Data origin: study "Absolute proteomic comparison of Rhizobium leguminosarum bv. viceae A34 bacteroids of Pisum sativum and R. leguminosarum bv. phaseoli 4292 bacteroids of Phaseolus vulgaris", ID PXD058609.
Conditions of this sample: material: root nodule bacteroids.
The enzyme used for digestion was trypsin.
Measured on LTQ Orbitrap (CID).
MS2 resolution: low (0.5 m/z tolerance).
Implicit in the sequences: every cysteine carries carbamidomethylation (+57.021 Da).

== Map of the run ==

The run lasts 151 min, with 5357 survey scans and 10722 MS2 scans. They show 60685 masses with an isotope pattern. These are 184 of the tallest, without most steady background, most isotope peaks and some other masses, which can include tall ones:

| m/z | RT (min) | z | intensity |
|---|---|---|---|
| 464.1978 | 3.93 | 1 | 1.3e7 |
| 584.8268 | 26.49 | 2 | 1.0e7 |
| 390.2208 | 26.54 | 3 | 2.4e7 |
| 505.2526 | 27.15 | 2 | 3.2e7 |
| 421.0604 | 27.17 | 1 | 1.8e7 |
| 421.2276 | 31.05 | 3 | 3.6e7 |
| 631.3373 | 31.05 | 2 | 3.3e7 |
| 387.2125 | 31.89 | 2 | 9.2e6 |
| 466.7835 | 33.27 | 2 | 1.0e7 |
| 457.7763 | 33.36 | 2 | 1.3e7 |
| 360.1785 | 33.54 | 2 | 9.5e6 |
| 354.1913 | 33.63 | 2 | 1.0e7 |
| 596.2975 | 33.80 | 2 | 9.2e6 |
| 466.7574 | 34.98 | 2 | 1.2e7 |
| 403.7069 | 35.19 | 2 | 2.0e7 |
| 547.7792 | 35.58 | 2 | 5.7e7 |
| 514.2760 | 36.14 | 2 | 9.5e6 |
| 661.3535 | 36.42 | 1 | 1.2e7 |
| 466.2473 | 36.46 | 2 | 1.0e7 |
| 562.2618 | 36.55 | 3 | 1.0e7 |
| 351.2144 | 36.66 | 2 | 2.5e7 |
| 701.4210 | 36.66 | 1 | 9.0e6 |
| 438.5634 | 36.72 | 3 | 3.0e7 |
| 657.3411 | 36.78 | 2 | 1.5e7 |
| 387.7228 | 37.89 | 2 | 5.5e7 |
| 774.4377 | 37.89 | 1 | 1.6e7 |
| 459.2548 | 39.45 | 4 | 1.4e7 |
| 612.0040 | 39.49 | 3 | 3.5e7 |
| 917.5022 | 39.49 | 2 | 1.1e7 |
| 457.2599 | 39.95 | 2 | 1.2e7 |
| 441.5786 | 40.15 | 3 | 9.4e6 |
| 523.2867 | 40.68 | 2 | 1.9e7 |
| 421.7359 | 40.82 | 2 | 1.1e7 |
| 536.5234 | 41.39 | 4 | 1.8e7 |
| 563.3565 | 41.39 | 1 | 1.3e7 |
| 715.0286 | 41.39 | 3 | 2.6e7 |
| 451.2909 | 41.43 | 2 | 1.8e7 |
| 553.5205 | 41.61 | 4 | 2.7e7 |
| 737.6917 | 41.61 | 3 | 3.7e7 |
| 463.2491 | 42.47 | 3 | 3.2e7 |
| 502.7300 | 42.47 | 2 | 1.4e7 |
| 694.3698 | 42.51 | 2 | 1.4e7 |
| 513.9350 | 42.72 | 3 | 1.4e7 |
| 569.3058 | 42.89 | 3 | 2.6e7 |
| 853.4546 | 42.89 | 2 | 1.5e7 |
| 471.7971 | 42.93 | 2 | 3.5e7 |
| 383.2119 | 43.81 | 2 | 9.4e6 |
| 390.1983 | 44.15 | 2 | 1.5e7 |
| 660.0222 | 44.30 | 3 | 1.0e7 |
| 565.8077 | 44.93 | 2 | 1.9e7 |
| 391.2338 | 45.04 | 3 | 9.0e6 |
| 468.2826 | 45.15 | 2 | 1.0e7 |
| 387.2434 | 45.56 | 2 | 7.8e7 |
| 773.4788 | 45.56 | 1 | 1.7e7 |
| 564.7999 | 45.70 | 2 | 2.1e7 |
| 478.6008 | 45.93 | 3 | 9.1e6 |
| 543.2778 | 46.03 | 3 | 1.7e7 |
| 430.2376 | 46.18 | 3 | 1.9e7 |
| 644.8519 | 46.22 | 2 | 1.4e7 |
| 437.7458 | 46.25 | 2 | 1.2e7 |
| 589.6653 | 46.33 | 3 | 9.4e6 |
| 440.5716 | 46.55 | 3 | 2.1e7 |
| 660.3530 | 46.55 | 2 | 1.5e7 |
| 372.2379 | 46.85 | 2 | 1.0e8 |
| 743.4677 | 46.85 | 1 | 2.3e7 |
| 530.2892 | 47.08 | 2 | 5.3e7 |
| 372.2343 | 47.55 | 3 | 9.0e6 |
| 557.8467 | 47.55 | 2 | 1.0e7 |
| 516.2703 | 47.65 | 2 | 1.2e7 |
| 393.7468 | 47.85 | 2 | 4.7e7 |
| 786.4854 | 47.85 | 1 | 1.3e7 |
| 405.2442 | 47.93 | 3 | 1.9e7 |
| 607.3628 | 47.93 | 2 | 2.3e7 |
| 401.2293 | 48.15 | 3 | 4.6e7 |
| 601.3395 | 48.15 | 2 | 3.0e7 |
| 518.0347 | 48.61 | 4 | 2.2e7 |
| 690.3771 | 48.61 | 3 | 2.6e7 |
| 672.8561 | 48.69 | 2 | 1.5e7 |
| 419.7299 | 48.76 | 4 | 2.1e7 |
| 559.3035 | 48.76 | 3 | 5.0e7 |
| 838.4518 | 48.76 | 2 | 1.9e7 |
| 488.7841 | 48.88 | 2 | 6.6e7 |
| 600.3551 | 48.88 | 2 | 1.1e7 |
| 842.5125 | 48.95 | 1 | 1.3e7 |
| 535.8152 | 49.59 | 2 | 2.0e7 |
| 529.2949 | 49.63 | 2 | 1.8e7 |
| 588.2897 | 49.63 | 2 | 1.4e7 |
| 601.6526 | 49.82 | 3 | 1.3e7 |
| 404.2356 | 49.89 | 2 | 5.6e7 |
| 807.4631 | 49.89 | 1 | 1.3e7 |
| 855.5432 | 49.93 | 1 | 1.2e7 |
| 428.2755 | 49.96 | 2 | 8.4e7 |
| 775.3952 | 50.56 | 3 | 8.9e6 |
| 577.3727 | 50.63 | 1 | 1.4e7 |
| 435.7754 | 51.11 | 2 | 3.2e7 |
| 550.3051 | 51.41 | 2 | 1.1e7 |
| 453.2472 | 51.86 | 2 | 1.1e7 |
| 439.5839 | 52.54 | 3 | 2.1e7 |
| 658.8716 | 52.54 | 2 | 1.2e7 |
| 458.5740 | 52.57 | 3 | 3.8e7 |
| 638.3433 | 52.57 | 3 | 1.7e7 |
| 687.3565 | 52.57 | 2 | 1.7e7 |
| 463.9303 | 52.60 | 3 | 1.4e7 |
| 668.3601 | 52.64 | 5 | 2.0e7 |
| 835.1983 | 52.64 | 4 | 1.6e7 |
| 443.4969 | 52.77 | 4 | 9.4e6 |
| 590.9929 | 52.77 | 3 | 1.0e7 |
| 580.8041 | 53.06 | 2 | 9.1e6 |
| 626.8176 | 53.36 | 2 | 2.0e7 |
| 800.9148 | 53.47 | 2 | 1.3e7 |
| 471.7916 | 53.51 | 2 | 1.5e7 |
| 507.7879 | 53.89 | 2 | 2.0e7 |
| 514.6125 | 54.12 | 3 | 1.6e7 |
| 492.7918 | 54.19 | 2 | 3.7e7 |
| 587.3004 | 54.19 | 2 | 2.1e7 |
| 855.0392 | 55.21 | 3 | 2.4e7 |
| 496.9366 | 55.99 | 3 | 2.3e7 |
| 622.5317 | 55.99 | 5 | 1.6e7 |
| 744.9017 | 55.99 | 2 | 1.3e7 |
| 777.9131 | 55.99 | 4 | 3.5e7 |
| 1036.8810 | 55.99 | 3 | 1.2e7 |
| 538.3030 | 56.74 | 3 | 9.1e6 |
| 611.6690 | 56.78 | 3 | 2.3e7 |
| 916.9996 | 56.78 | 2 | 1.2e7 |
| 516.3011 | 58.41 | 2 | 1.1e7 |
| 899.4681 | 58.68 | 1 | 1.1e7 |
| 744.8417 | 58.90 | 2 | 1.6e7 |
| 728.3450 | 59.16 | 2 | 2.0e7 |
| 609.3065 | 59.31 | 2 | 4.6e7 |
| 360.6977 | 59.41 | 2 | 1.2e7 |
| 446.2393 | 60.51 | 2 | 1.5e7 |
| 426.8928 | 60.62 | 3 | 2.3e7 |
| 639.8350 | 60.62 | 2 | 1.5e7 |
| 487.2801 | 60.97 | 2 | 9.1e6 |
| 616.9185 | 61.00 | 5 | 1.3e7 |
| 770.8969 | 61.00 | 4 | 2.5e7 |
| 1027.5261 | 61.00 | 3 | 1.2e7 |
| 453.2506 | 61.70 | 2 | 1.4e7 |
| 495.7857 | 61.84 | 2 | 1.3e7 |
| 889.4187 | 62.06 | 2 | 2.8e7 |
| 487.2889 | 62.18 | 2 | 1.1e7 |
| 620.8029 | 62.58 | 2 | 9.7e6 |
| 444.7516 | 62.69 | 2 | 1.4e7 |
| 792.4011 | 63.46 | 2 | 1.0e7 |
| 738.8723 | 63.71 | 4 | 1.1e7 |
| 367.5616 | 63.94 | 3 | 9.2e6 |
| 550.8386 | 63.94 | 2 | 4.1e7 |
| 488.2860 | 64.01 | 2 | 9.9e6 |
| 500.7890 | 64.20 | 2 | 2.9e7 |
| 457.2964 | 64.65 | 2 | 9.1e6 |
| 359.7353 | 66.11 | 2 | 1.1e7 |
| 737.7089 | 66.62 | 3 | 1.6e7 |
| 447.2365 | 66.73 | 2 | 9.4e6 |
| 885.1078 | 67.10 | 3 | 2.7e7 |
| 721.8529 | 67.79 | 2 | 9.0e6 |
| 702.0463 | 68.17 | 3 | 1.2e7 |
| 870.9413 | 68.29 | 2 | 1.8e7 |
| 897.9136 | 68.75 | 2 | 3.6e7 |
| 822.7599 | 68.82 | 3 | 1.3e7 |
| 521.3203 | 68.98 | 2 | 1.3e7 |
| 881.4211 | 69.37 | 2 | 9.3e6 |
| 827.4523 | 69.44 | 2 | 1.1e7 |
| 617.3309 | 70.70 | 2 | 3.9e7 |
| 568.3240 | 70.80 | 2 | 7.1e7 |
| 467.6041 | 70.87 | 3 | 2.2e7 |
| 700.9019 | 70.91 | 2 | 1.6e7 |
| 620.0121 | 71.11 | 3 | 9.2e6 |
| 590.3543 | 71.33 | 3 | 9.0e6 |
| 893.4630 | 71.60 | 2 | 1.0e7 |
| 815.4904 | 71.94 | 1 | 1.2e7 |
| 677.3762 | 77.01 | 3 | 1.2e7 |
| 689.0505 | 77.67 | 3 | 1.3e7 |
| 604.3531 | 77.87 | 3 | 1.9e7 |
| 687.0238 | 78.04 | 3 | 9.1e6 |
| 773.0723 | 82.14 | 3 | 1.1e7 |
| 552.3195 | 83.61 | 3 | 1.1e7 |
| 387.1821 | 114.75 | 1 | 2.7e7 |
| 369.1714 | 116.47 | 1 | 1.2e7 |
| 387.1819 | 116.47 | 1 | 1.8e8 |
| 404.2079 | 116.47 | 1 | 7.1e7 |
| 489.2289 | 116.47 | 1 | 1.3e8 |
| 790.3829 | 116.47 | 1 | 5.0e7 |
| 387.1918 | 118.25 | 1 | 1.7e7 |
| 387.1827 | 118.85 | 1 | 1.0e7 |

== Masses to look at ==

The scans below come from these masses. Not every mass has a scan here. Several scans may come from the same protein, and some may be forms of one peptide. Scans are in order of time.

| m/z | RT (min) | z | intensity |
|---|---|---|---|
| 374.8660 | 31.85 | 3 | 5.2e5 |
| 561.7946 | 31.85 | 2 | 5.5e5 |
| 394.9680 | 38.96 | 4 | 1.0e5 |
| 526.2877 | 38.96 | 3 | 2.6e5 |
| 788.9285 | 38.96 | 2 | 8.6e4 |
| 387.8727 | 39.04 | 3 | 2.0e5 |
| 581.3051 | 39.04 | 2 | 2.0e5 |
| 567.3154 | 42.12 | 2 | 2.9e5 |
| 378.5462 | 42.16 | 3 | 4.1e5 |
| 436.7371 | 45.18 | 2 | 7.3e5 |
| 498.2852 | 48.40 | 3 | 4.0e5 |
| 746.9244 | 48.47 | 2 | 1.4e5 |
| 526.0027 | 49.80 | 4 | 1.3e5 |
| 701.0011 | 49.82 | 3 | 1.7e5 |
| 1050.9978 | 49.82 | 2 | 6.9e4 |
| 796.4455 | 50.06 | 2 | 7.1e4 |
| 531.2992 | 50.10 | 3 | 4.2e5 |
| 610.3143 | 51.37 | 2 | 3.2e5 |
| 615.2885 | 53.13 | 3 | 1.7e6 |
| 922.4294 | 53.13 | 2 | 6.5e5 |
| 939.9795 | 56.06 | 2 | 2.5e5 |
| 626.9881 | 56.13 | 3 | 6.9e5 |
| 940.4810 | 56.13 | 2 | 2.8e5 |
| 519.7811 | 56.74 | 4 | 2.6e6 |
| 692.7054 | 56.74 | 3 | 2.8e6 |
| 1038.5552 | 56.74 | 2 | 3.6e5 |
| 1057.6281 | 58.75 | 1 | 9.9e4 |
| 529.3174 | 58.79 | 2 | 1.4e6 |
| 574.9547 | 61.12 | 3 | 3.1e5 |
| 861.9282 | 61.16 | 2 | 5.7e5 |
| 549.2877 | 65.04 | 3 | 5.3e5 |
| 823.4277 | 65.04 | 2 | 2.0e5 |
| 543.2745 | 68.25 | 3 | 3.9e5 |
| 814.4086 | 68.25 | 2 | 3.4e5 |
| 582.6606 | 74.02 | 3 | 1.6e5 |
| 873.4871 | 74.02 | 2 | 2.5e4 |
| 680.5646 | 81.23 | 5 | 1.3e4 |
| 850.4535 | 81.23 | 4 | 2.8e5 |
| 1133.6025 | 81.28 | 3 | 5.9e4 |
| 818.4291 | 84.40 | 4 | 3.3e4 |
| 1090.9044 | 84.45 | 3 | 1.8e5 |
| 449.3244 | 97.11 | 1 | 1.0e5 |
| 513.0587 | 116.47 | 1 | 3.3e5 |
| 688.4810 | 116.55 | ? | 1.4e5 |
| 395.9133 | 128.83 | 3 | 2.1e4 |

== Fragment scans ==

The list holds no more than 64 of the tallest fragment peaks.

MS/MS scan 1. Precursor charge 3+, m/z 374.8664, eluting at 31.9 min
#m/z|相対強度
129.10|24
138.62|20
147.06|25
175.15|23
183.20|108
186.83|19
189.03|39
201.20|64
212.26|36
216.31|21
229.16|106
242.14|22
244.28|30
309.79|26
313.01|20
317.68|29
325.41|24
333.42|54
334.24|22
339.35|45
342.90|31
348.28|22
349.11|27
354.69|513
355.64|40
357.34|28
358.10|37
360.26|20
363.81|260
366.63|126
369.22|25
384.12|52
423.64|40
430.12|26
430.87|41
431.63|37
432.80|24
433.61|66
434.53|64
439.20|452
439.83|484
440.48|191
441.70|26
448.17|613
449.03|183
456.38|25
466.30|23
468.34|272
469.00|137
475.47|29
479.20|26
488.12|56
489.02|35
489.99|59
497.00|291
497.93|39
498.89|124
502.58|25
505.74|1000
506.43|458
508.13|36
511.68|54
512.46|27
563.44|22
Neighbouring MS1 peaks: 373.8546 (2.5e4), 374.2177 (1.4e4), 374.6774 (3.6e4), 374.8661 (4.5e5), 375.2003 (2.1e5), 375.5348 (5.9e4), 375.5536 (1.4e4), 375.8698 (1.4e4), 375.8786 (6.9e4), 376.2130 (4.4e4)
Fragment ions:
mz,ion
147.06,y1
229.16,b2
448.17,y7^2
505.74,y8^2
Suggested sequence: LDQTNEFKK - moderate
Protein: Parvulin-like PPIase (GUK36_34060, A0A6P0DMK7), if the peptide is right

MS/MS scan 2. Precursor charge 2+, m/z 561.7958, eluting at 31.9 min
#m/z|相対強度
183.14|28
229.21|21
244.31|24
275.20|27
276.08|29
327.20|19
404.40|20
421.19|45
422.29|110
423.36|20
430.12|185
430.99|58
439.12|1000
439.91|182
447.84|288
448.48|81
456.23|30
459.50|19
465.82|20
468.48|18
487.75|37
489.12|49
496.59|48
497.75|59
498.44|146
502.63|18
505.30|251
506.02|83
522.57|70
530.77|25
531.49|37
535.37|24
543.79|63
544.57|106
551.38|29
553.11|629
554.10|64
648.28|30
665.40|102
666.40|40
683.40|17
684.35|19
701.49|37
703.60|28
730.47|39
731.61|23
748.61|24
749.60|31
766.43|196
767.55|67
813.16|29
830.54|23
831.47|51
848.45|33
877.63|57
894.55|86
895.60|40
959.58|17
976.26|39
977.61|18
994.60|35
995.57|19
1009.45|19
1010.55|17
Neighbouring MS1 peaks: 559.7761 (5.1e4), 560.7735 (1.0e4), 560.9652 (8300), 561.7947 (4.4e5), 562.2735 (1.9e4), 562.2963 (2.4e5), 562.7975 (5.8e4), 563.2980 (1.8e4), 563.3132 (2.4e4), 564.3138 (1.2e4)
Fragment ions:
mz,ion
229.21,b2
275.20,y2
422.29,y3
423.36,y3 iso1
439.12,y7-H2O^2
447.84,y7^2
505.30,y8^2
551.38,y4
553.11,parent-H2O^2
648.28,y5-NH3
665.40,y5
666.40,y5 iso1
701.49,b6
766.43,y6
767.55,y6 iso1
830.54,b7-H2O
831.47,b7-NH3
848.45,b7
894.55,y7
895.60,y7 iso1
Suggested sequence: LDQTNEFKK - very high
Protein: Parvulin-like PPIase (GUK36_34060, A0A6P0DMK7)

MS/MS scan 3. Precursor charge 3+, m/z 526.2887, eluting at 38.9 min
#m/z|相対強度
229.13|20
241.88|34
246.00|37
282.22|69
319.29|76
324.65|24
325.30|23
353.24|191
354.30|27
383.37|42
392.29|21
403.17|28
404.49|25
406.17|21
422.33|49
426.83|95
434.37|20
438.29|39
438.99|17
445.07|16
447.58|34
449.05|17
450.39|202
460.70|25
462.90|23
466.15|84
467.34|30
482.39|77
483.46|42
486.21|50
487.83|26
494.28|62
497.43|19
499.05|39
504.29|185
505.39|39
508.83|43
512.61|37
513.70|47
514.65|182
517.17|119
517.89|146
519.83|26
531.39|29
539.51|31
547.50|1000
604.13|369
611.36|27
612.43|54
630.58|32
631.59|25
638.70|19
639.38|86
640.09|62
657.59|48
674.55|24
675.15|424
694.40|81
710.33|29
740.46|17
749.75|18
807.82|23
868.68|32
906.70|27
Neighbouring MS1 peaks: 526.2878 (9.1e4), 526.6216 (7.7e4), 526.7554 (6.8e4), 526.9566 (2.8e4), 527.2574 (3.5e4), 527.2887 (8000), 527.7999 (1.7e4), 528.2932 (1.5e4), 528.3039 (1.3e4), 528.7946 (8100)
Fragment ions:
mz,ion
353.24,b4-H2O
354.30,b4-H2O iso1
426.83,y11^3
450.39,y12^3
466.15,b5-H2O
467.34,b5-H2O iso1
482.39,y4
547.50,y9^2
604.13,y10^2
611.36,y5
639.38,y11^2
675.15,y12^2
Suggested sequence: EVAALPKQEEVHAR - very high
Protein: Parvulin-like PPIase (GUK36_34060, A0A6P0DMK7)

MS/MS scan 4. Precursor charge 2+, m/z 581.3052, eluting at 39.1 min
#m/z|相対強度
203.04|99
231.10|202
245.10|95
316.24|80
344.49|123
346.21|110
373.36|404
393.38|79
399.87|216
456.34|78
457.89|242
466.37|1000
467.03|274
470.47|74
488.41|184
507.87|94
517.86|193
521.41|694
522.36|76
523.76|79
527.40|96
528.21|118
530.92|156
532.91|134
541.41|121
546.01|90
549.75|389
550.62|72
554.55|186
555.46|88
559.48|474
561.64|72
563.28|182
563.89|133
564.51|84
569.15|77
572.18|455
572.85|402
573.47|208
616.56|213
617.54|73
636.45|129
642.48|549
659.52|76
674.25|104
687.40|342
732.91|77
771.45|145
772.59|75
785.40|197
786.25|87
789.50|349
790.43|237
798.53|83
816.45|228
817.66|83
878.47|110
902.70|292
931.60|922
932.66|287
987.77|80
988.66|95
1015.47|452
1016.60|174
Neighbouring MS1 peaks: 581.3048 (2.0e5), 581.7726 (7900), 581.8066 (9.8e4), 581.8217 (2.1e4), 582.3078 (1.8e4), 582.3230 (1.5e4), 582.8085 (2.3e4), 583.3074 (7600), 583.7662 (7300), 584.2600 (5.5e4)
Fragment ions:
mz,ion
203.04,a2
231.10,b2
344.49,y6^2
346.21,b3
373.36,y3
466.37,y8^2
470.47,y4-H2O
488.41,y4
528.21,b5-H2O
530.92,y9^2
572.18,parent-H2O^2
616.56,y5
617.54,y5 iso1
674.25,b6
687.40,y6
771.45,b7-H2O
772.59,b7-H2O iso1
789.50,b7
798.53,y7-H2O
816.45,y7
931.60,y8
932.66,y8 iso1
1015.47,b9
1016.60,b9 iso1
Suggested sequence: TEDEAKDIIK - very high
Protein: Parvulin-like PPIase (GUK36_34060, A0A6P0DMK7)

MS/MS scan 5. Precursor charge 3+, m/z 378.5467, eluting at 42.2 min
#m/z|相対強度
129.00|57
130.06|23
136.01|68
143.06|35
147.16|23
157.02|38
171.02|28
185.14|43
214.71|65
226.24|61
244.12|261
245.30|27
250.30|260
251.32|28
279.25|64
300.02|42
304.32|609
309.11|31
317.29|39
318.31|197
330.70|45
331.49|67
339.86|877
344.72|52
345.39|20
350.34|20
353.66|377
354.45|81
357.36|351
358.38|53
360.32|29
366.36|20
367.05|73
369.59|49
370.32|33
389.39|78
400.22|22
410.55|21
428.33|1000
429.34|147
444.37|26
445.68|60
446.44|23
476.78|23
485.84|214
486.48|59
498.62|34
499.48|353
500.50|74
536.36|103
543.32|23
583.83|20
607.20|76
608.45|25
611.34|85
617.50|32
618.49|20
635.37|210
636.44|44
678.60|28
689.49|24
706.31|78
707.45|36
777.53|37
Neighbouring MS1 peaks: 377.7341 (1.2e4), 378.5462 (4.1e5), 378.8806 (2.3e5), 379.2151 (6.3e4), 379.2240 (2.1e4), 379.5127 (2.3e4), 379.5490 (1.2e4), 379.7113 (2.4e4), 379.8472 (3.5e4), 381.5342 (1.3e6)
Fragment ions:
mz,ion
147.16,y1
244.12,y2
250.30,y5^2
279.25,b2
318.31,b5^2
353.66,b6^2
357.36,y3
358.38,y3 iso1
428.33,y4
429.34,y4 iso1
499.48,y5
500.50,y5 iso1
536.36,b4
635.37,b5
636.44,b5 iso1
706.31,b6
707.45,b6 iso1
777.53,b7
Suggested sequence: YDKEVAALPK - very high
Protein: Parvulin-like PPIase (GUK36_34060, A0A6P0DMK7)

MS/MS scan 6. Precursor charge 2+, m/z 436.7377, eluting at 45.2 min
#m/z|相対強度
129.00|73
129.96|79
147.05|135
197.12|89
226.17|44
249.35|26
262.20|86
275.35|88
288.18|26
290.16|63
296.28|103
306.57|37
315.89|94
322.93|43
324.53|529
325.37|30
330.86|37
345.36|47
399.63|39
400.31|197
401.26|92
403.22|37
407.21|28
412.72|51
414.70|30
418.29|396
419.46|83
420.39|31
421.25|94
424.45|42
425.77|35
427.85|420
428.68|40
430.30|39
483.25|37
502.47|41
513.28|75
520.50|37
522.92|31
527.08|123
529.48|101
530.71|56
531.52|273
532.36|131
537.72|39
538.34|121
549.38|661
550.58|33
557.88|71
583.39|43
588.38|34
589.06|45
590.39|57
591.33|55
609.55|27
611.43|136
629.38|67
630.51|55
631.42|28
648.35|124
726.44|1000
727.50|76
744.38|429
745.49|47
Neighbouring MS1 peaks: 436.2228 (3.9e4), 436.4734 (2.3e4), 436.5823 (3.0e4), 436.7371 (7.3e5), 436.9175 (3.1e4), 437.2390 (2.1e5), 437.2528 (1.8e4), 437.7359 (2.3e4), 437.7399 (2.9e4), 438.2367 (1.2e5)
Fragment ions:
mz,ion
147.05,y1
197.12,a2
262.20,y2
275.35,y4^2
296.28,a3
315.89,y5-H2O^2
400.31,y3-H2O
418.29,y3
419.46,y3 iso1
427.85,parent-H2O^2
549.38,y4
583.39,a5
611.43,b5
648.35,y5
726.44,b6
727.50,b6 iso1
Suggested sequence: (-17.03)-QLVMRDK - moderate
Protein: Parvulin-like PPIase (GUK36_34060, A0A6P0DMK7), if the peptide is right

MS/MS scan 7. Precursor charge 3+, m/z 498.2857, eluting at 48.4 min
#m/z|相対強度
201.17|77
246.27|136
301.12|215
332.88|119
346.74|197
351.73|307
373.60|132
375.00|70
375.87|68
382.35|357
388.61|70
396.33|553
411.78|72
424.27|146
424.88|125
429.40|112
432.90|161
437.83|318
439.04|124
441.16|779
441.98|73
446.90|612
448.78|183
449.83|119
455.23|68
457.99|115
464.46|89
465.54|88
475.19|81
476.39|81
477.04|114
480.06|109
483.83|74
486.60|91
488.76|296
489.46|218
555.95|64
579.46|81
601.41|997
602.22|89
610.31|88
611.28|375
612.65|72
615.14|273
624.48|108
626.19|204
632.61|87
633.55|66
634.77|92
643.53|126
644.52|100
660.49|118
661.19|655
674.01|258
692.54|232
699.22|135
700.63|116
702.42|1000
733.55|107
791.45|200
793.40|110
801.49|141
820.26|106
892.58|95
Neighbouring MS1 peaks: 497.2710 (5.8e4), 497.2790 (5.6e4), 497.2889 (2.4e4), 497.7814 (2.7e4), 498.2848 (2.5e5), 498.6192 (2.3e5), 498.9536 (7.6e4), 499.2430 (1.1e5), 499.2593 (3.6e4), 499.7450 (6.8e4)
Fragment ions:
mz,ion
246.27,y2
346.74,b6^2
351.73,y6^2
396.33,b7^2
437.83,b8-H2O^2
446.90,b8^2
457.99,y8^2
464.46,b4
555.95,y10-H2O^2
579.46,b5
601.41,y5
602.22,y5 iso1
624.48,b11^2
674.01,b12^2 or y12-H2O^2
692.54,b6
702.42,y6
791.45,b7
801.49,y7
892.58,b8
Suggested sequence: KHVVDIVTPEEVK - very high
Protein: Parvulin-like PPIase (GUK36_34060, A0A6P0DMK7)

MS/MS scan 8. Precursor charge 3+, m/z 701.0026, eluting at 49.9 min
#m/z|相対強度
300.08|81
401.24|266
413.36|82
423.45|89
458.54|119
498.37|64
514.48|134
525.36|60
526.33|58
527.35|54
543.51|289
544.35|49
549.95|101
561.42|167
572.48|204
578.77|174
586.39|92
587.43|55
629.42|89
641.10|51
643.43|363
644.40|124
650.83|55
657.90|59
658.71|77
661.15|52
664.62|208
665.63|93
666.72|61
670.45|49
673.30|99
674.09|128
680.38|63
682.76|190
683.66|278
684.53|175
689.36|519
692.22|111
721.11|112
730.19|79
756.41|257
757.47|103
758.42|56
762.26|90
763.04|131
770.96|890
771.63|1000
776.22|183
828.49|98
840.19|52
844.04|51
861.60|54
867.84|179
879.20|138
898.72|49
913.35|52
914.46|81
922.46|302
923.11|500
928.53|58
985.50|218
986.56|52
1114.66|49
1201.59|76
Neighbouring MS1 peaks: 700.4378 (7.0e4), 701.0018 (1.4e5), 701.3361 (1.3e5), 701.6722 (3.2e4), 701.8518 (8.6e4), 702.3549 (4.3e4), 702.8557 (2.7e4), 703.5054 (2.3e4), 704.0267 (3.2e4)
Fragment ions:
mz,ion
423.45,y3
514.48,y14^3
549.95,b10-H2O^2
561.42,b5
586.39,y4
643.43,y5
644.40,y5 iso1
673.30,b13^2
721.11,b14-H2O^2
730.19,b14^2
756.41,y6
757.47,y6 iso1
770.96,y14^2
828.49,y15^2
840.19,b16^2
879.20,y16^2
922.46,y17^2
928.53,y8
985.50,y9
1114.66,y10
1201.59,y11
Suggested sequence: EKSTDPNKSEGGDLGYFTR - very high
Protein: Parvulin-like PPIase (GUK36_34060, A0A6P0DMK7)

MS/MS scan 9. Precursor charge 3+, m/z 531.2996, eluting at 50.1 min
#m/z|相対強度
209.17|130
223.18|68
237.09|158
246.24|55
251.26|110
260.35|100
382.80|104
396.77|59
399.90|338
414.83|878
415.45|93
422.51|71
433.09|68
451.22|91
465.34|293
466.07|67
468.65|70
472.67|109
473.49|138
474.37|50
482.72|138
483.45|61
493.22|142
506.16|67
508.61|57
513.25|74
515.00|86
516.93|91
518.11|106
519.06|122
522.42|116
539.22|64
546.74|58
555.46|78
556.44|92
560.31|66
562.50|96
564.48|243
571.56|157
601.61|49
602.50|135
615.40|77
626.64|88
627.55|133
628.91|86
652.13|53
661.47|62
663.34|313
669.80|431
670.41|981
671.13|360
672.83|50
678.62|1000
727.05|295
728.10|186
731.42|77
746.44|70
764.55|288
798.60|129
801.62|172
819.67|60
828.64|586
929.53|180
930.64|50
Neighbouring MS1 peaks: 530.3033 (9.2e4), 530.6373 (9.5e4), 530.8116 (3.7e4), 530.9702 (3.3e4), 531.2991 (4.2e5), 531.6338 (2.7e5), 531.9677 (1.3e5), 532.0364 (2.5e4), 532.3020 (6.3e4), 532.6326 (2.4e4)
Fragment ions:
mz,ion
209.17,a2
237.09,b2 or y4^2
246.24,y2
382.80,b7^2
414.83,y7^2
451.22,b4
465.34,y8^2
473.49,y4
474.37,y4 iso1
515.00,y9^2
560.31,b10^2
564.48,b5
571.56,y10^2
602.50,y5
628.91,y11^2
663.34,b6
678.62,y12^2
731.42,y6
764.55,b7
828.64,y7
929.53,y8
930.64,y8 iso1
Suggested sequence: HVVDIVTPEEVKAR - very high
Protein: Parvulin-like PPIase (GUK36_34060, A0A6P0DMK7)

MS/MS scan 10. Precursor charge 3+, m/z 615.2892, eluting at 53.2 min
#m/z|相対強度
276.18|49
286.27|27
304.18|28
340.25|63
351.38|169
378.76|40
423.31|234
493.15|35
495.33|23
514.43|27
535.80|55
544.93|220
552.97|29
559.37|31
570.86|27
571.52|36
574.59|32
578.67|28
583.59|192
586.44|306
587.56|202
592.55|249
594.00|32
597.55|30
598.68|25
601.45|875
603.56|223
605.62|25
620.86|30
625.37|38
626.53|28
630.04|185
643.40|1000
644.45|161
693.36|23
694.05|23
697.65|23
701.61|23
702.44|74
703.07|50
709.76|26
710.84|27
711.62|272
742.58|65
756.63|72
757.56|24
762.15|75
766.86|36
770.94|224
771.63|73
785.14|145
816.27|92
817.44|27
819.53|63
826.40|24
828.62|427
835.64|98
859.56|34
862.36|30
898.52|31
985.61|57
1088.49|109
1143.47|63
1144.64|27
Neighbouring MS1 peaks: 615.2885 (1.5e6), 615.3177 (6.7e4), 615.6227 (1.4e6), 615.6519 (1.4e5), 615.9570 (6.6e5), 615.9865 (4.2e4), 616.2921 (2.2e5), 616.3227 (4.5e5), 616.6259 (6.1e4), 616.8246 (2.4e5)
Against scan 8, the neutral mass is about 257.14 Da lighter. The peaks in common include that scan's y3, y4, y6, y9, y14^2 and y15^2. Moved by the same mass, divided by the ion's charge: scan 8's b5 to 304.18 (b3 here), b13^2 to 544.93 (b11^2 here), b16^2 to 711.62 (b14^2 here).
Fragment ions:
mz,ion
286.27,b3-H2O
304.18,b3
378.76,y6^2
423.31,y3
544.93,b11^2
586.44,y4
592.55,b12-H2O^2 or y11-H2O^2
601.45,y11^2 or b12^2
630.04,b13^2
643.40,y5 or b6
711.62,b14^2
756.63,y6
757.56,y6 iso1
770.94,y14^2
785.14,b15^2
828.62,y15^2
835.64,b16^2
859.56,b8
985.61,y9
1088.49,b11
Suggested sequence: STDPNKSEGGDLGYFTR - very high
Protein: Parvulin-like PPIase (GUK36_34060, A0A6P0DMK7)

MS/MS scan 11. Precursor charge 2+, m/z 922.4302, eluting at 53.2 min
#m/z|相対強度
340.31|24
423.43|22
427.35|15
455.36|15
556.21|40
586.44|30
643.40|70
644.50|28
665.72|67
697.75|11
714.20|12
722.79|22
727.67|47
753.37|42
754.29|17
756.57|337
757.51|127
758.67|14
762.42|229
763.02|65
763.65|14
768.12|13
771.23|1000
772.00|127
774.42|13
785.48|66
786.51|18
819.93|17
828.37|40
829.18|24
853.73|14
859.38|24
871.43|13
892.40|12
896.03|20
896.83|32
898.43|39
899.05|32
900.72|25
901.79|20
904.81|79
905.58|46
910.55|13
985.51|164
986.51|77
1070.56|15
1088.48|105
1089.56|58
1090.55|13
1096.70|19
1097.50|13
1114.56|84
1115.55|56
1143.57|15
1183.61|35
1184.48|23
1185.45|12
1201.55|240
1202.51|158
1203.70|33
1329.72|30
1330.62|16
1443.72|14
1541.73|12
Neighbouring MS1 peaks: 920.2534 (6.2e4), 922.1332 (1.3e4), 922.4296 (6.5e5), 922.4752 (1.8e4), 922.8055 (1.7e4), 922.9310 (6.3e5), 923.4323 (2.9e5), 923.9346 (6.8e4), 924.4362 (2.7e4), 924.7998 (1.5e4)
Same neutral mass as scan 10, at another charge and at about the same time. Shared peaks include that scan's b8, b11, y3, y4, y6, y9, y14^2 and y15^2.
Fragment ions:
mz,ion
423.43,y3
586.44,y4
756.57,y6
757.51,y6 iso1
771.23,y14^2
828.37,y15^2
859.38,b8
871.43,y7
898.43,b9-H2O
985.51,y9
986.51,y9 iso1
1088.48,b11
1089.56,b11 iso1
1114.56,y10
1115.55,y10 iso1
1201.55,y11 or b12
1329.72,y12
1330.62,y12 iso1
Suggested sequence: STDPNKSEGGDLGYFTR - very high
Protein: Parvulin-like PPIase (GUK36_34060, A0A6P0DMK7)

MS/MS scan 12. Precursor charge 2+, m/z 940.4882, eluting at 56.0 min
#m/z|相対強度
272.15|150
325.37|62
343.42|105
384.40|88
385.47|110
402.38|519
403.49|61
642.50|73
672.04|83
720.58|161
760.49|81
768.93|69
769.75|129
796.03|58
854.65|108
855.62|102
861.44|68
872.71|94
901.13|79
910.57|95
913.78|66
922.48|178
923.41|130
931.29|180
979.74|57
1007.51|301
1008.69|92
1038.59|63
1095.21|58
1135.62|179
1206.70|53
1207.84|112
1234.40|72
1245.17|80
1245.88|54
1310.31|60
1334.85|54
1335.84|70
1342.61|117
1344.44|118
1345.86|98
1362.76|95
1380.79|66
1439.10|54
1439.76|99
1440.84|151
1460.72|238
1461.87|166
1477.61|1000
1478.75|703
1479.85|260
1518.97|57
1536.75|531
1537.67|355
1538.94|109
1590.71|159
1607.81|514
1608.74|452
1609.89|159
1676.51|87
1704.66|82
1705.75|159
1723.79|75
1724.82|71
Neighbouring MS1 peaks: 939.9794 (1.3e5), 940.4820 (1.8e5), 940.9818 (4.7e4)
Fragment ions:
mz,ion
272.15,b2
325.37,b3-H2O
343.42,b3
402.38,y3
403.49,y3 iso1
672.04,y11^2
720.58,y12^2
768.93,y13^2
861.44,b8-NH3
872.71,y7
931.29,parent-H2O^2
1007.51,b9
1008.69,b9 iso1
1135.62,b10
1206.70,a11
1234.40,b11
1245.88,y10
1342.61,y11
1362.76,b12
1439.76,y12
1460.72,b13-NH3
1461.87,b13-NH3 iso1
1477.61,b13
1478.75,b13 iso1
1518.97,y13-H2O
1536.75,y13
1537.67,y13 iso1
1590.71,y14-NH3
1607.81,y14
1608.74,y14 iso1
1704.66,b15
1705.75,y15-NH3
Suggested sequence: RDAPPPPFEQVQDQVR as its M+1 isotope - very high
Protein: Parvulin-like PPIase (GUK36_34060, A0A6P0DMK7)

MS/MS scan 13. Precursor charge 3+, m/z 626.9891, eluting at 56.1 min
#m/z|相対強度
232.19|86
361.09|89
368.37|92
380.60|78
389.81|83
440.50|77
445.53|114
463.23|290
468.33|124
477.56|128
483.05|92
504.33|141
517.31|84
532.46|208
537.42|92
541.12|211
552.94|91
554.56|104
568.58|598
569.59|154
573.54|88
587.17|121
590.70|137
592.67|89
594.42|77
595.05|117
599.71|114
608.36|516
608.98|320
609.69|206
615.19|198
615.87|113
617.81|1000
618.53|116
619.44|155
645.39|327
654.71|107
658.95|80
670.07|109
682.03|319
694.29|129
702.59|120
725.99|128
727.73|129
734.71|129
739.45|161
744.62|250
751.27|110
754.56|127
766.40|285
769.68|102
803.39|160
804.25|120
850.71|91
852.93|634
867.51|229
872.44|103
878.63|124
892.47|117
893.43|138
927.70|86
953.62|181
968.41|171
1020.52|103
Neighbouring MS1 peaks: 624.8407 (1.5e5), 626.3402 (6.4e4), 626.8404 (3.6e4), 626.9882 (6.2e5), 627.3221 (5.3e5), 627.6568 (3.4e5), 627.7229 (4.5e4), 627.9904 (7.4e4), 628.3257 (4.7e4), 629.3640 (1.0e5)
Fragment ions:
mz,ion
504.33,b9^2
517.31,y4
537.42,b5
568.58,b10^2
608.98,b11-H2O^2
617.81,b11^2
645.39,y5
682.03,b12^2
739.45,b13^2
803.39,b14^2
852.93,b15^2
872.44,y7
878.63,b8
Suggested sequence: RDAPPPPFEQVQDQVR - very high
Protein: Parvulin-like PPIase (GUK36_34060, A0A6P0DMK7)

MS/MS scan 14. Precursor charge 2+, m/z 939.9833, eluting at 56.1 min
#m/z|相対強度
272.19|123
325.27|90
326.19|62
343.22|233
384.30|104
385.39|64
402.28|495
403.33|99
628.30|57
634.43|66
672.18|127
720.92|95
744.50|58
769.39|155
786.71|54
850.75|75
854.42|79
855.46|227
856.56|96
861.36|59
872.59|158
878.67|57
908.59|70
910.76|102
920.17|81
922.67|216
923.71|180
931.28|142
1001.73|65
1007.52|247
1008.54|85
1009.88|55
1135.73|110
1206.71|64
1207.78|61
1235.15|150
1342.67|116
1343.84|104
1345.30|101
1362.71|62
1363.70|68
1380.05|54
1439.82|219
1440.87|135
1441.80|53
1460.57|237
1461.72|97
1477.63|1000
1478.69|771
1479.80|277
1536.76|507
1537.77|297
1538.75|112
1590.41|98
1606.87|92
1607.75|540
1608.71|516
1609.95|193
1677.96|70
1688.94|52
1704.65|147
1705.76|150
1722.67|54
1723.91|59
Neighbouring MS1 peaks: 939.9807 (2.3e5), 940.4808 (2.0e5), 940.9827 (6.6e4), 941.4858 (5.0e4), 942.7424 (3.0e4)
Fragment ions:
mz,ion
272.19,b2
325.27,b3-H2O
343.22,b3
384.30,y3-H2O
402.28,y3
403.33,y3 iso1
628.30,y5-NH3
634.43,b6
672.18,y11^2
744.50,y6
769.39,y13^2
854.42,y7-H2O
855.46,y7-NH3
856.56,y7-NH3 iso1
861.36,b8-NH3
872.59,y7
878.67,b8
931.28,parent-H2O^2
1001.73,y8
1007.52,b9
1008.54,b9 iso1
1135.73,b10
1206.71,a11
1342.67,y11
1343.84,y11 iso1
1362.71,b12
1439.82,y12
1440.87,y12 iso1
1460.57,b13-NH3
1461.72,b13-NH3 iso1
1477.63,b13
1478.69,b13 iso1
1536.76,y13
1537.77,y13 iso1
1607.75,y14
1608.71,y14 iso1
Suggested sequence: RDAPPPPFEQVQDQVR - very high
Protein: Parvulin-like PPIase (GUK36_34060, A0A6P0DMK7)

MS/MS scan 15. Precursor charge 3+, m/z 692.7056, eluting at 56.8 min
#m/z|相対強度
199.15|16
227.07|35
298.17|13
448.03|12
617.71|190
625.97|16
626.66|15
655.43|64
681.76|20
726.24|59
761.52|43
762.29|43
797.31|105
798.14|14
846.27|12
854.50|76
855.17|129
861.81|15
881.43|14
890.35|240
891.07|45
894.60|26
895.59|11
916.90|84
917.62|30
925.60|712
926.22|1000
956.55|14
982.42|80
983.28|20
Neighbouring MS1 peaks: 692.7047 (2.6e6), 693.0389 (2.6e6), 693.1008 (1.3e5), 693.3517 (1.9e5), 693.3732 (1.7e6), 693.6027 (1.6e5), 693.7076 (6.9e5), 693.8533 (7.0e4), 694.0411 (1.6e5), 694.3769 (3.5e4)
Fragment ions:
mz,ion
227.07,b2
617.71,y17^3 or y10-NH3^2
726.24,y12^2
761.52,y13^2
797.31,y14^2
854.50,y15^2
890.35,y16^2
894.60,y7
895.59,y7 iso1
916.90,y17-H2O^2 or y17-NH3^2
925.60,y17^2
982.42,y18^2
Suggested sequence: LLAADAAAEKLDQTNEFKK - very high
Protein: Parvulin-like PPIase (GUK36_34060, A0A6P0DMK7)

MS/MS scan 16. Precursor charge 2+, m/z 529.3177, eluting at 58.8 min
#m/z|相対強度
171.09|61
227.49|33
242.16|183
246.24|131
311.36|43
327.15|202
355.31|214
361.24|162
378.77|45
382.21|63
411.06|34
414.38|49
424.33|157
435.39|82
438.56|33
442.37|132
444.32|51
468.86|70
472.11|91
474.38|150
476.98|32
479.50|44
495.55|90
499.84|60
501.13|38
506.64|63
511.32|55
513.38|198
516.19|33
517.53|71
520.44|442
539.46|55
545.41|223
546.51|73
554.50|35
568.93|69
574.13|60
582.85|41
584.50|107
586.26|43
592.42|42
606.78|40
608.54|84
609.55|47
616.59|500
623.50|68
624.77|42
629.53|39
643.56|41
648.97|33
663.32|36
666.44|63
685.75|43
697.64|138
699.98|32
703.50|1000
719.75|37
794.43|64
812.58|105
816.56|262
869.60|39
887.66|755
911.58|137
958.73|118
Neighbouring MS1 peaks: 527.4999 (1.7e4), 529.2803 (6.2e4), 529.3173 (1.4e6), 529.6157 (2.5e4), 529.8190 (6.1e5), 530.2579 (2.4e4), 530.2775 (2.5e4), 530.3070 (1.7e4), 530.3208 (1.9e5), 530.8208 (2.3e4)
Fragment ions:
mz,ion
242.16,b3
246.24,y2
355.31,b4
361.24,y3
414.38,a5
424.33,b5-H2O
435.39,y9-H2O^2
442.37,b5
444.32,y9^2
474.38,y4
513.38,b6
520.44,parent-H2O^2
545.41,y5
546.51,y5 iso1
584.50,b7
616.59,y6
697.64,b8
703.50,y7
794.43,b9-H2O
812.58,b9
816.56,y8
869.60,y9-H2O
887.66,y9
911.58,b10
958.73,y10
Suggested sequence: VAALSAAIDVK - very high
Protein: Parvulin-like PPIase (GUK36_34060, A0A6P0DMK7)

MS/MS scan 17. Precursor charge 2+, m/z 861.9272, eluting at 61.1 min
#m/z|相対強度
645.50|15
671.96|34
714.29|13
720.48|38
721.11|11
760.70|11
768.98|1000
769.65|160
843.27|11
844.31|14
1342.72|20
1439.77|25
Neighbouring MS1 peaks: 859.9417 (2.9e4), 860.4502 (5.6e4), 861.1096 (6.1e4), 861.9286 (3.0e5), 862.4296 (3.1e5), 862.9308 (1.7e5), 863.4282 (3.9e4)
Compared with scan 14, the neutral mass is about 156.11 Da lighter. Recurring here: scan 14's y11^2, y12 and y13^2.
Fragment ions:
mz,ion
645.50,y5
671.96,y11^2
720.48,y12^2
768.98,y13^2
1439.77,y12
Suggested sequence: DAPPPPFEQVQDQVR - high
Protein: Parvulin-like PPIase (GUK36_34060, A0A6P0DMK7)

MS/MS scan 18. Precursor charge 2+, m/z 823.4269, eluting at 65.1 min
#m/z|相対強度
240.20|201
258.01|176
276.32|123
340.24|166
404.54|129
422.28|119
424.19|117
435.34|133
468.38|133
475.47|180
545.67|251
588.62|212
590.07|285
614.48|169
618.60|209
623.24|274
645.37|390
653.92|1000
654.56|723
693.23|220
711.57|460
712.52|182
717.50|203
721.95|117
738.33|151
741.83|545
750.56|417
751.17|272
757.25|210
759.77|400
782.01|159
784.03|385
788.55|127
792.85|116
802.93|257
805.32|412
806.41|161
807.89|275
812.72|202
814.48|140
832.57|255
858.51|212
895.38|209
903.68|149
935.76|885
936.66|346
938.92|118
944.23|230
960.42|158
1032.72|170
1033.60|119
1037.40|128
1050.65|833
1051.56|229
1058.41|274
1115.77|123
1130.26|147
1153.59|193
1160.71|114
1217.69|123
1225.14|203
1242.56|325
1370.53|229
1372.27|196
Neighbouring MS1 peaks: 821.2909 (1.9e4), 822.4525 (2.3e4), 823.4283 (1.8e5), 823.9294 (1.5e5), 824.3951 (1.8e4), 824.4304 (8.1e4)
Fragment ions:
mz,ion
276.32,y2
340.24,b3
468.38,b5 or y8^2
475.47,y4
588.62,y5
590.07,y10^2
618.60,y11^2
653.92,y12^2
693.23,b7-H2O
711.57,y13^2 or b7
717.50,y6
750.56,b14^2
788.55,y7
814.48,parent-H2O^2
858.51,b8
935.76,y8
936.66,y8 iso1
1050.65,y9
1051.56,y9 iso1
1058.41,b10
1153.59,b11-H2O
1160.71,y10-H2O
1217.69,y11-H2O
1242.56,b12
1370.53,b13
Suggested sequence: (-17.03)-QLDAGKDFAELAKEK - very high
Protein: Parvulin-like PPIase (GUK36_34060, A0A6P0DMK7)

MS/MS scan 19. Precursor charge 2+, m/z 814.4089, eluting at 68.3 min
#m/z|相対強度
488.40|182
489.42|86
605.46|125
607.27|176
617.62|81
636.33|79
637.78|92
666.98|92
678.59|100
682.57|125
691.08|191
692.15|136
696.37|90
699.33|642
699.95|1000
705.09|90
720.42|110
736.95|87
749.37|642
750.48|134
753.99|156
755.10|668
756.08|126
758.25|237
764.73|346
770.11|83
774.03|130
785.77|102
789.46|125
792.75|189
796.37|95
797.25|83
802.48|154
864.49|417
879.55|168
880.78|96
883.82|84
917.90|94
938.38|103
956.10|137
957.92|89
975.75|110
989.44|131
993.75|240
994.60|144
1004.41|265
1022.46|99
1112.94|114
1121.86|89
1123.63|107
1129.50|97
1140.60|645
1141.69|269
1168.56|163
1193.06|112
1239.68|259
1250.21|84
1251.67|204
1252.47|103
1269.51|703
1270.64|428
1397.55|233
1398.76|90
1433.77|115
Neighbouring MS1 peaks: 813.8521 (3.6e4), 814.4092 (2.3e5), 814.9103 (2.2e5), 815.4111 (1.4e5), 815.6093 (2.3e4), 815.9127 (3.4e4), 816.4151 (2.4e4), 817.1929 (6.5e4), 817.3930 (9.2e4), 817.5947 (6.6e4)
Fragment ions:
mz,ion
488.40,b4
607.27,y5 or a5
678.59,y6
699.33,y12^2
749.37,y7
750.48,y7 iso1
864.49,y8
879.55,b7
1004.41,b9-NH3
1140.60,y10
1141.69,y10 iso1
1168.56,b10
1239.68,b11
1251.67,y11-H2O
1269.51,y11
1270.64,y11 iso1
1397.55,y12
Suggested sequence: MVKEFEDAAFALEK - very high
Protein: Parvulin-like PPIase (GUK36_34060, A0A6P0DMK7)

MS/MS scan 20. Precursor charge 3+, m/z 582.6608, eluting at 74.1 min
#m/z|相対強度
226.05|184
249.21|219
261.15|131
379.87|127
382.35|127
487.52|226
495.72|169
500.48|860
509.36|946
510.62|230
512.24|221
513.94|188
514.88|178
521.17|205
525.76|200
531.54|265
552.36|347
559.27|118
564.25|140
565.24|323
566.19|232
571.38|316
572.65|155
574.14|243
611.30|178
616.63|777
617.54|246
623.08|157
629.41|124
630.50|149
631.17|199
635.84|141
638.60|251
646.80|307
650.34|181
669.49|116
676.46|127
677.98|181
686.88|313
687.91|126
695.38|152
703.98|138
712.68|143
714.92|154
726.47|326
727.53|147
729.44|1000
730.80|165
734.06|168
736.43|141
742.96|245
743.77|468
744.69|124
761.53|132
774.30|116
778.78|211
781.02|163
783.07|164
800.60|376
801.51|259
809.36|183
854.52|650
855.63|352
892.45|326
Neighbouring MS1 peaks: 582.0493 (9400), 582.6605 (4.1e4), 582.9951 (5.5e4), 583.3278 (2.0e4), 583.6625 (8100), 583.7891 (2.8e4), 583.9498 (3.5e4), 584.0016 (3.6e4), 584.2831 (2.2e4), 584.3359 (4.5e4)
Fragment ions:
mz,ion
261.15,y2
487.52,y4
500.48,b8-H2O^2
509.36,b8^2
611.30,b5
616.63,y5
617.54,y5 iso1
630.50,b10^2
646.80,y10^2
686.88,b11^2
726.47,b6
727.53,b6 iso1
729.44,y6
743.77,b12^2
761.53,y12^2
800.60,b13^2
854.52,b7
855.63,b7 iso1
892.45,y7
Suggested sequence: (-17.03)-QLVMRDKYLELLNK - very high
Protein: Parvulin-like PPIase (GUK36_34060, A0A6P0DMK7)

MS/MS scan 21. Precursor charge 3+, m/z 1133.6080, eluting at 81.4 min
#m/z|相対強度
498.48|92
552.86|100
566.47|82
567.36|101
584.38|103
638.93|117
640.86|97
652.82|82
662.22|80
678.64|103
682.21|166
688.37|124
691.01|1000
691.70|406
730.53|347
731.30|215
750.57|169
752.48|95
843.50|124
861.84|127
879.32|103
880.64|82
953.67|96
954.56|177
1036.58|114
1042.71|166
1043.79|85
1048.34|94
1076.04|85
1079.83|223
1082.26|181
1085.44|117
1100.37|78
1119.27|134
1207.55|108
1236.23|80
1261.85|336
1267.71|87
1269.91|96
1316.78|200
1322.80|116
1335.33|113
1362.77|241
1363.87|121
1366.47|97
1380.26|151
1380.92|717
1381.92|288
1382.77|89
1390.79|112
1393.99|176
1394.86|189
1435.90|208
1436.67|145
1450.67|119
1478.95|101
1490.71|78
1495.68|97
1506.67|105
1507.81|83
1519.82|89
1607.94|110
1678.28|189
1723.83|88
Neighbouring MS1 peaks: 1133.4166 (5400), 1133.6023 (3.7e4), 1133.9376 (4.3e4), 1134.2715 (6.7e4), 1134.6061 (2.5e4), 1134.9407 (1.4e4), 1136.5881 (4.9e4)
Fragment ions:
mz,ion
662.22,b12^2
691.01,y12^2
730.53,y6
750.57,b7
843.50,y7
953.67,y8-H2O
1042.71,y9
1043.79,y9 iso1
1048.34,y28^3
1100.37,y30^3
1269.91,b24-H2O^2
1322.80,b12
1335.33,b25^2
1380.92,y12
1381.92,y12 iso1
1393.99,y25^2
1435.90,b13
1450.67,y26^2
1478.95,a14 or y13-NH3
1490.71,b28-NH3^2
Suggested sequence: VGTLEIHQSELDLAVANLDPQLAQLPDDQKK - high
Protein: Parvulin-like PPIase (GUK36_34060, A0A6P0DMK7)

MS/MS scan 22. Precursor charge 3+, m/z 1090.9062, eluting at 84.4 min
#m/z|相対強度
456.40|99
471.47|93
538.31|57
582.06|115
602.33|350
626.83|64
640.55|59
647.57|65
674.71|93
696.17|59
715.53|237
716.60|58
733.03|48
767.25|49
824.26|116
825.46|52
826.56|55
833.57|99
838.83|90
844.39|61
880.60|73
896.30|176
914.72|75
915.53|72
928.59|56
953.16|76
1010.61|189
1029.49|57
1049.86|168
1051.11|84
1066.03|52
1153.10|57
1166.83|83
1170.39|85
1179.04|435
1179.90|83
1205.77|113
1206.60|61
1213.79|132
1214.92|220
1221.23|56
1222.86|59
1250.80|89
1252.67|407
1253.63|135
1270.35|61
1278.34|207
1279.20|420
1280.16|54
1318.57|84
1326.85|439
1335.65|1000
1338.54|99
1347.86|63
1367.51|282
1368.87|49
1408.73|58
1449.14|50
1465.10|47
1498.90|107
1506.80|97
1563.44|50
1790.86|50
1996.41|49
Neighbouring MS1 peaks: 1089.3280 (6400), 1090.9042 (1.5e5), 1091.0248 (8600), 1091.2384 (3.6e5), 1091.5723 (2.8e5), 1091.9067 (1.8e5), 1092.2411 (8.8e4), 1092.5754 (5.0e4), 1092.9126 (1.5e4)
Compared with scan 21, the neutral mass is about 128.11 Da lighter. Recurring here: that scan's b25^2. Moved by the same mass, divided by the ion's charge: scan 21's y6 to 602.33 (y5 here), y7 to 715.53 (y6 here), y12 to 1252.67 (y11 here), y12^2 to 626.83 (y11^2 here).
Fragment ions:
mz,ion
602.33,y5
626.83,y11^2
715.53,y6
716.60,y6 iso1
833.57,y15^2
838.83,b16^2
896.30,b17^2
1049.86,b20-H2O^2
1170.39,b22-H2O^2
1179.04,b22^2
1205.77,b23-H2O^2
1214.92,b23^2
1252.67,y11
1253.63,y11 iso1
1335.65,b25^2
1367.51,y12
1498.90,b28^2
1506.80,b14
1790.86,b17
Suggested sequence: VGTLEIHQSELDLAVANLDPQLAQLPDDQK - high
Protein: Parvulin-like PPIase (GUK36_34060, A0A6P0DMK7)

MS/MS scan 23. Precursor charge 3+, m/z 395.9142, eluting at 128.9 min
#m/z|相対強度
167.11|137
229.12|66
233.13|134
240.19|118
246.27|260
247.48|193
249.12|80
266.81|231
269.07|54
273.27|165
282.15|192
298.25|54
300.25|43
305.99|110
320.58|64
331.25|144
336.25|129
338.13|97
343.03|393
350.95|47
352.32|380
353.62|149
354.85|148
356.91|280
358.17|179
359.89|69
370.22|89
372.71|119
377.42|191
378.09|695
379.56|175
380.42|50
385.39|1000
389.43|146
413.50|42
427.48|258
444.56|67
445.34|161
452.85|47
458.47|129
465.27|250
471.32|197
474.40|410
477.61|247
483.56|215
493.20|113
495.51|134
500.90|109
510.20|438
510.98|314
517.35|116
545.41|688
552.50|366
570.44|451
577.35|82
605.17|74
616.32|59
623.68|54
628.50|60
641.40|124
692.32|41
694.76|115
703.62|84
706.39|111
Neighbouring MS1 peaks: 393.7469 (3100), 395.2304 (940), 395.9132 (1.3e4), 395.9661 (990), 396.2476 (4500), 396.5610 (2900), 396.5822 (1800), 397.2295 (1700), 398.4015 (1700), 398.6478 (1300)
Against scan 16, this peptide measures about 128.10 Da heavier. Recurring here: that scan's y2, y4, y5, y6 and y9^2. Moved by the same mass: scan 16's b3 to 370.22 (b4 here), b5 to 570.44 (b6 here), b6 to 641.40 (b7 here).
Fragment ions:
mz,ion
246.27,y2
273.27,y5^2
352.32,y7^2
356.91,b8^2
370.22,b4
413.50,b9^2
444.56,y9^2
474.40,y4
545.41,y5
570.44,b6
616.32,y6
641.40,b7
Suggested sequence: KVAALSAAIDVK - high
Protein: Parvulin-like PPIase (GUK36_34060, A0A6P0DMK7)

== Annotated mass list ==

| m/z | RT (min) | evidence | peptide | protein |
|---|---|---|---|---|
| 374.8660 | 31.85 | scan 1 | LDQTNEFKK (uncertain) | Parvulin-like PPIase (A0A6P0DMK7), if the peptide is right |
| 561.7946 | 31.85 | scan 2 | LDQTNEFKK | Parvulin-like PPIase (A0A6P0DMK7) |
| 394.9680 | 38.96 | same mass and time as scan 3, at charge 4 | EVAALPKQEEVHAR | Parvulin-like PPIase (A0A6P0DMK7) |
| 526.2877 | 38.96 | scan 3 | EVAALPKQEEVHAR | Parvulin-like PPIase (A0A6P0DMK7) |
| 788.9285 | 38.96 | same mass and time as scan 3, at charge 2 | EVAALPKQEEVHAR | Parvulin-like PPIase (A0A6P0DMK7) |
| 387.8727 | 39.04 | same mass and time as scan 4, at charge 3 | TEDEAKDIIK | Parvulin-like PPIase (A0A6P0DMK7) |
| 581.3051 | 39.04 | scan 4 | TEDEAKDIIK | Parvulin-like PPIase (A0A6P0DMK7) |
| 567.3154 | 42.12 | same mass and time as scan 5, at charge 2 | YDKEVAALPK | Parvulin-like PPIase (A0A6P0DMK7) |
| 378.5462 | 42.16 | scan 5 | YDKEVAALPK | Parvulin-like PPIase (A0A6P0DMK7) |
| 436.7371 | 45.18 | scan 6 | (-17.03)-QLVMRDK (uncertain) | Parvulin-like PPIase (A0A6P0DMK7), if the peptide is right |
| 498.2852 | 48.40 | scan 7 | KHVVDIVTPEEVK | Parvulin-like PPIase (A0A6P0DMK7) |
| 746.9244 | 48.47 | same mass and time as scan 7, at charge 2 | KHVVDIVTPEEVK | Parvulin-like PPIase (A0A6P0DMK7) |
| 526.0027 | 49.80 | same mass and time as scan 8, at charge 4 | EKSTDPNKSEGGDLGYFTR | Parvulin-like PPIase (A0A6P0DMK7) |
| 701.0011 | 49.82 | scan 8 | EKSTDPNKSEGGDLGYFTR | Parvulin-like PPIase (A0A6P0DMK7) |
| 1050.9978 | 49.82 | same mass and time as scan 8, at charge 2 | EKSTDPNKSEGGDLGYFTR | Parvulin-like PPIase (A0A6P0DMK7) |
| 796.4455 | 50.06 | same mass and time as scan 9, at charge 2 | HVVDIVTPEEVKAR | Parvulin-like PPIase (A0A6P0DMK7) |
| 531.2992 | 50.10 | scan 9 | HVVDIVTPEEVKAR | Parvulin-like PPIase (A0A6P0DMK7) |
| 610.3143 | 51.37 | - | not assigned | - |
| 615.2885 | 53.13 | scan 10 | STDPNKSEGGDLGYFTR | Parvulin-like PPIase (A0A6P0DMK7) |
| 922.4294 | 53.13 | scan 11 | STDPNKSEGGDLGYFTR | Parvulin-like PPIase (A0A6P0DMK7) |
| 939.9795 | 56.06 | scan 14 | RDAPPPPFEQVQDQVR | Parvulin-like PPIase (A0A6P0DMK7) |
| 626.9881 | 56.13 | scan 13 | RDAPPPPFEQVQDQVR | Parvulin-like PPIase (A0A6P0DMK7) |
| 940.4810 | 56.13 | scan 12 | RDAPPPPFEQVQDQVR as its M+1 isotope | Parvulin-like PPIase (A0A6P0DMK7) |
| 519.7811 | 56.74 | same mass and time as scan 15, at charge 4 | LLAADAAAEKLDQTNEFKK | Parvulin-like PPIase (A0A6P0DMK7) |
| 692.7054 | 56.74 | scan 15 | LLAADAAAEKLDQTNEFKK | Parvulin-like PPIase (A0A6P0DMK7) |
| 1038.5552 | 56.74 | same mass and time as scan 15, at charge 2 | LLAADAAAEKLDQTNEFKK | Parvulin-like PPIase (A0A6P0DMK7) |
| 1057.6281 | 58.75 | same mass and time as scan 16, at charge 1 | VAALSAAIDVK | Parvulin-like PPIase (A0A6P0DMK7) |
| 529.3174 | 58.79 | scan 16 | VAALSAAIDVK | Parvulin-like PPIase (A0A6P0DMK7) |
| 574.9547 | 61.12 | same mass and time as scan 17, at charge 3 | DAPPPPFEQVQDQVR | Parvulin-like PPIase (A0A6P0DMK7) |
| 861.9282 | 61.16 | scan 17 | DAPPPPFEQVQDQVR | Parvulin-like PPIase (A0A6P0DMK7) |
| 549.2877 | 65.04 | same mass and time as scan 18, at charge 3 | (-17.03)-QLDAGKDFAELAKEK | Parvulin-like PPIase (A0A6P0DMK7) |
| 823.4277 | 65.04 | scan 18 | (-17.03)-QLDAGKDFAELAKEK | Parvulin-like PPIase (A0A6P0DMK7) |
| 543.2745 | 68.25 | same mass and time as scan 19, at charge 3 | MVKEFEDAAFALEK | Parvulin-like PPIase (A0A6P0DMK7) |
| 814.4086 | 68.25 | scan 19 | MVKEFEDAAFALEK | Parvulin-like PPIase (A0A6P0DMK7) |
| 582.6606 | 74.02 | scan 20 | (-17.03)-QLVMRDKYLELLNK | Parvulin-like PPIase (A0A6P0DMK7) |
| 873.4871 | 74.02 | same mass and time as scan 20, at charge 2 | (-17.03)-QLVMRDKYLELLNK | Parvulin-like PPIase (A0A6P0DMK7) |
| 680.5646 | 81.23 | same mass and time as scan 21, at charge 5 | VGTLEIHQSELDLAVANLDPQLAQLPDDQKK | Parvulin-like PPIase (A0A6P0DMK7) |
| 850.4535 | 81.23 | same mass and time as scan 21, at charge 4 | VGTLEIHQSELDLAVANLDPQLAQLPDDQKK | Parvulin-like PPIase (A0A6P0DMK7) |
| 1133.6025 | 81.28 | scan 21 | VGTLEIHQSELDLAVANLDPQLAQLPDDQKK | Parvulin-like PPIase (A0A6P0DMK7) |
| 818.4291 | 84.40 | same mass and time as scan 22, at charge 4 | VGTLEIHQSELDLAVANLDPQLAQLPDDQK | Parvulin-like PPIase (A0A6P0DMK7) |
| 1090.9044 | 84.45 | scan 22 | VGTLEIHQSELDLAVANLDPQLAQLPDDQK | Parvulin-like PPIase (A0A6P0DMK7) |
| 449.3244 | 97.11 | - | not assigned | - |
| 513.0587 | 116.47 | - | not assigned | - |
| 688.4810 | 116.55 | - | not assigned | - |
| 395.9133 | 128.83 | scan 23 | KVAALSAAIDVK | Parvulin-like PPIase (A0A6P0DMK7) |

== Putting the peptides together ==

- Scans 2, 3, 4, 5, 7, 8, 9, 10, 11, 12, 13, 14, 15, 16, 17, 18, 19, 20, 21, 22 and 23: 18 peptides of Parvulin-like PPIase (GUK36_34060, A0A6P0DMK7). These scans cover residues 32-92, 109-140, 146-187, 190-203 and 226-255 of its 293 residues. Scans 1 and 6 may belong here too.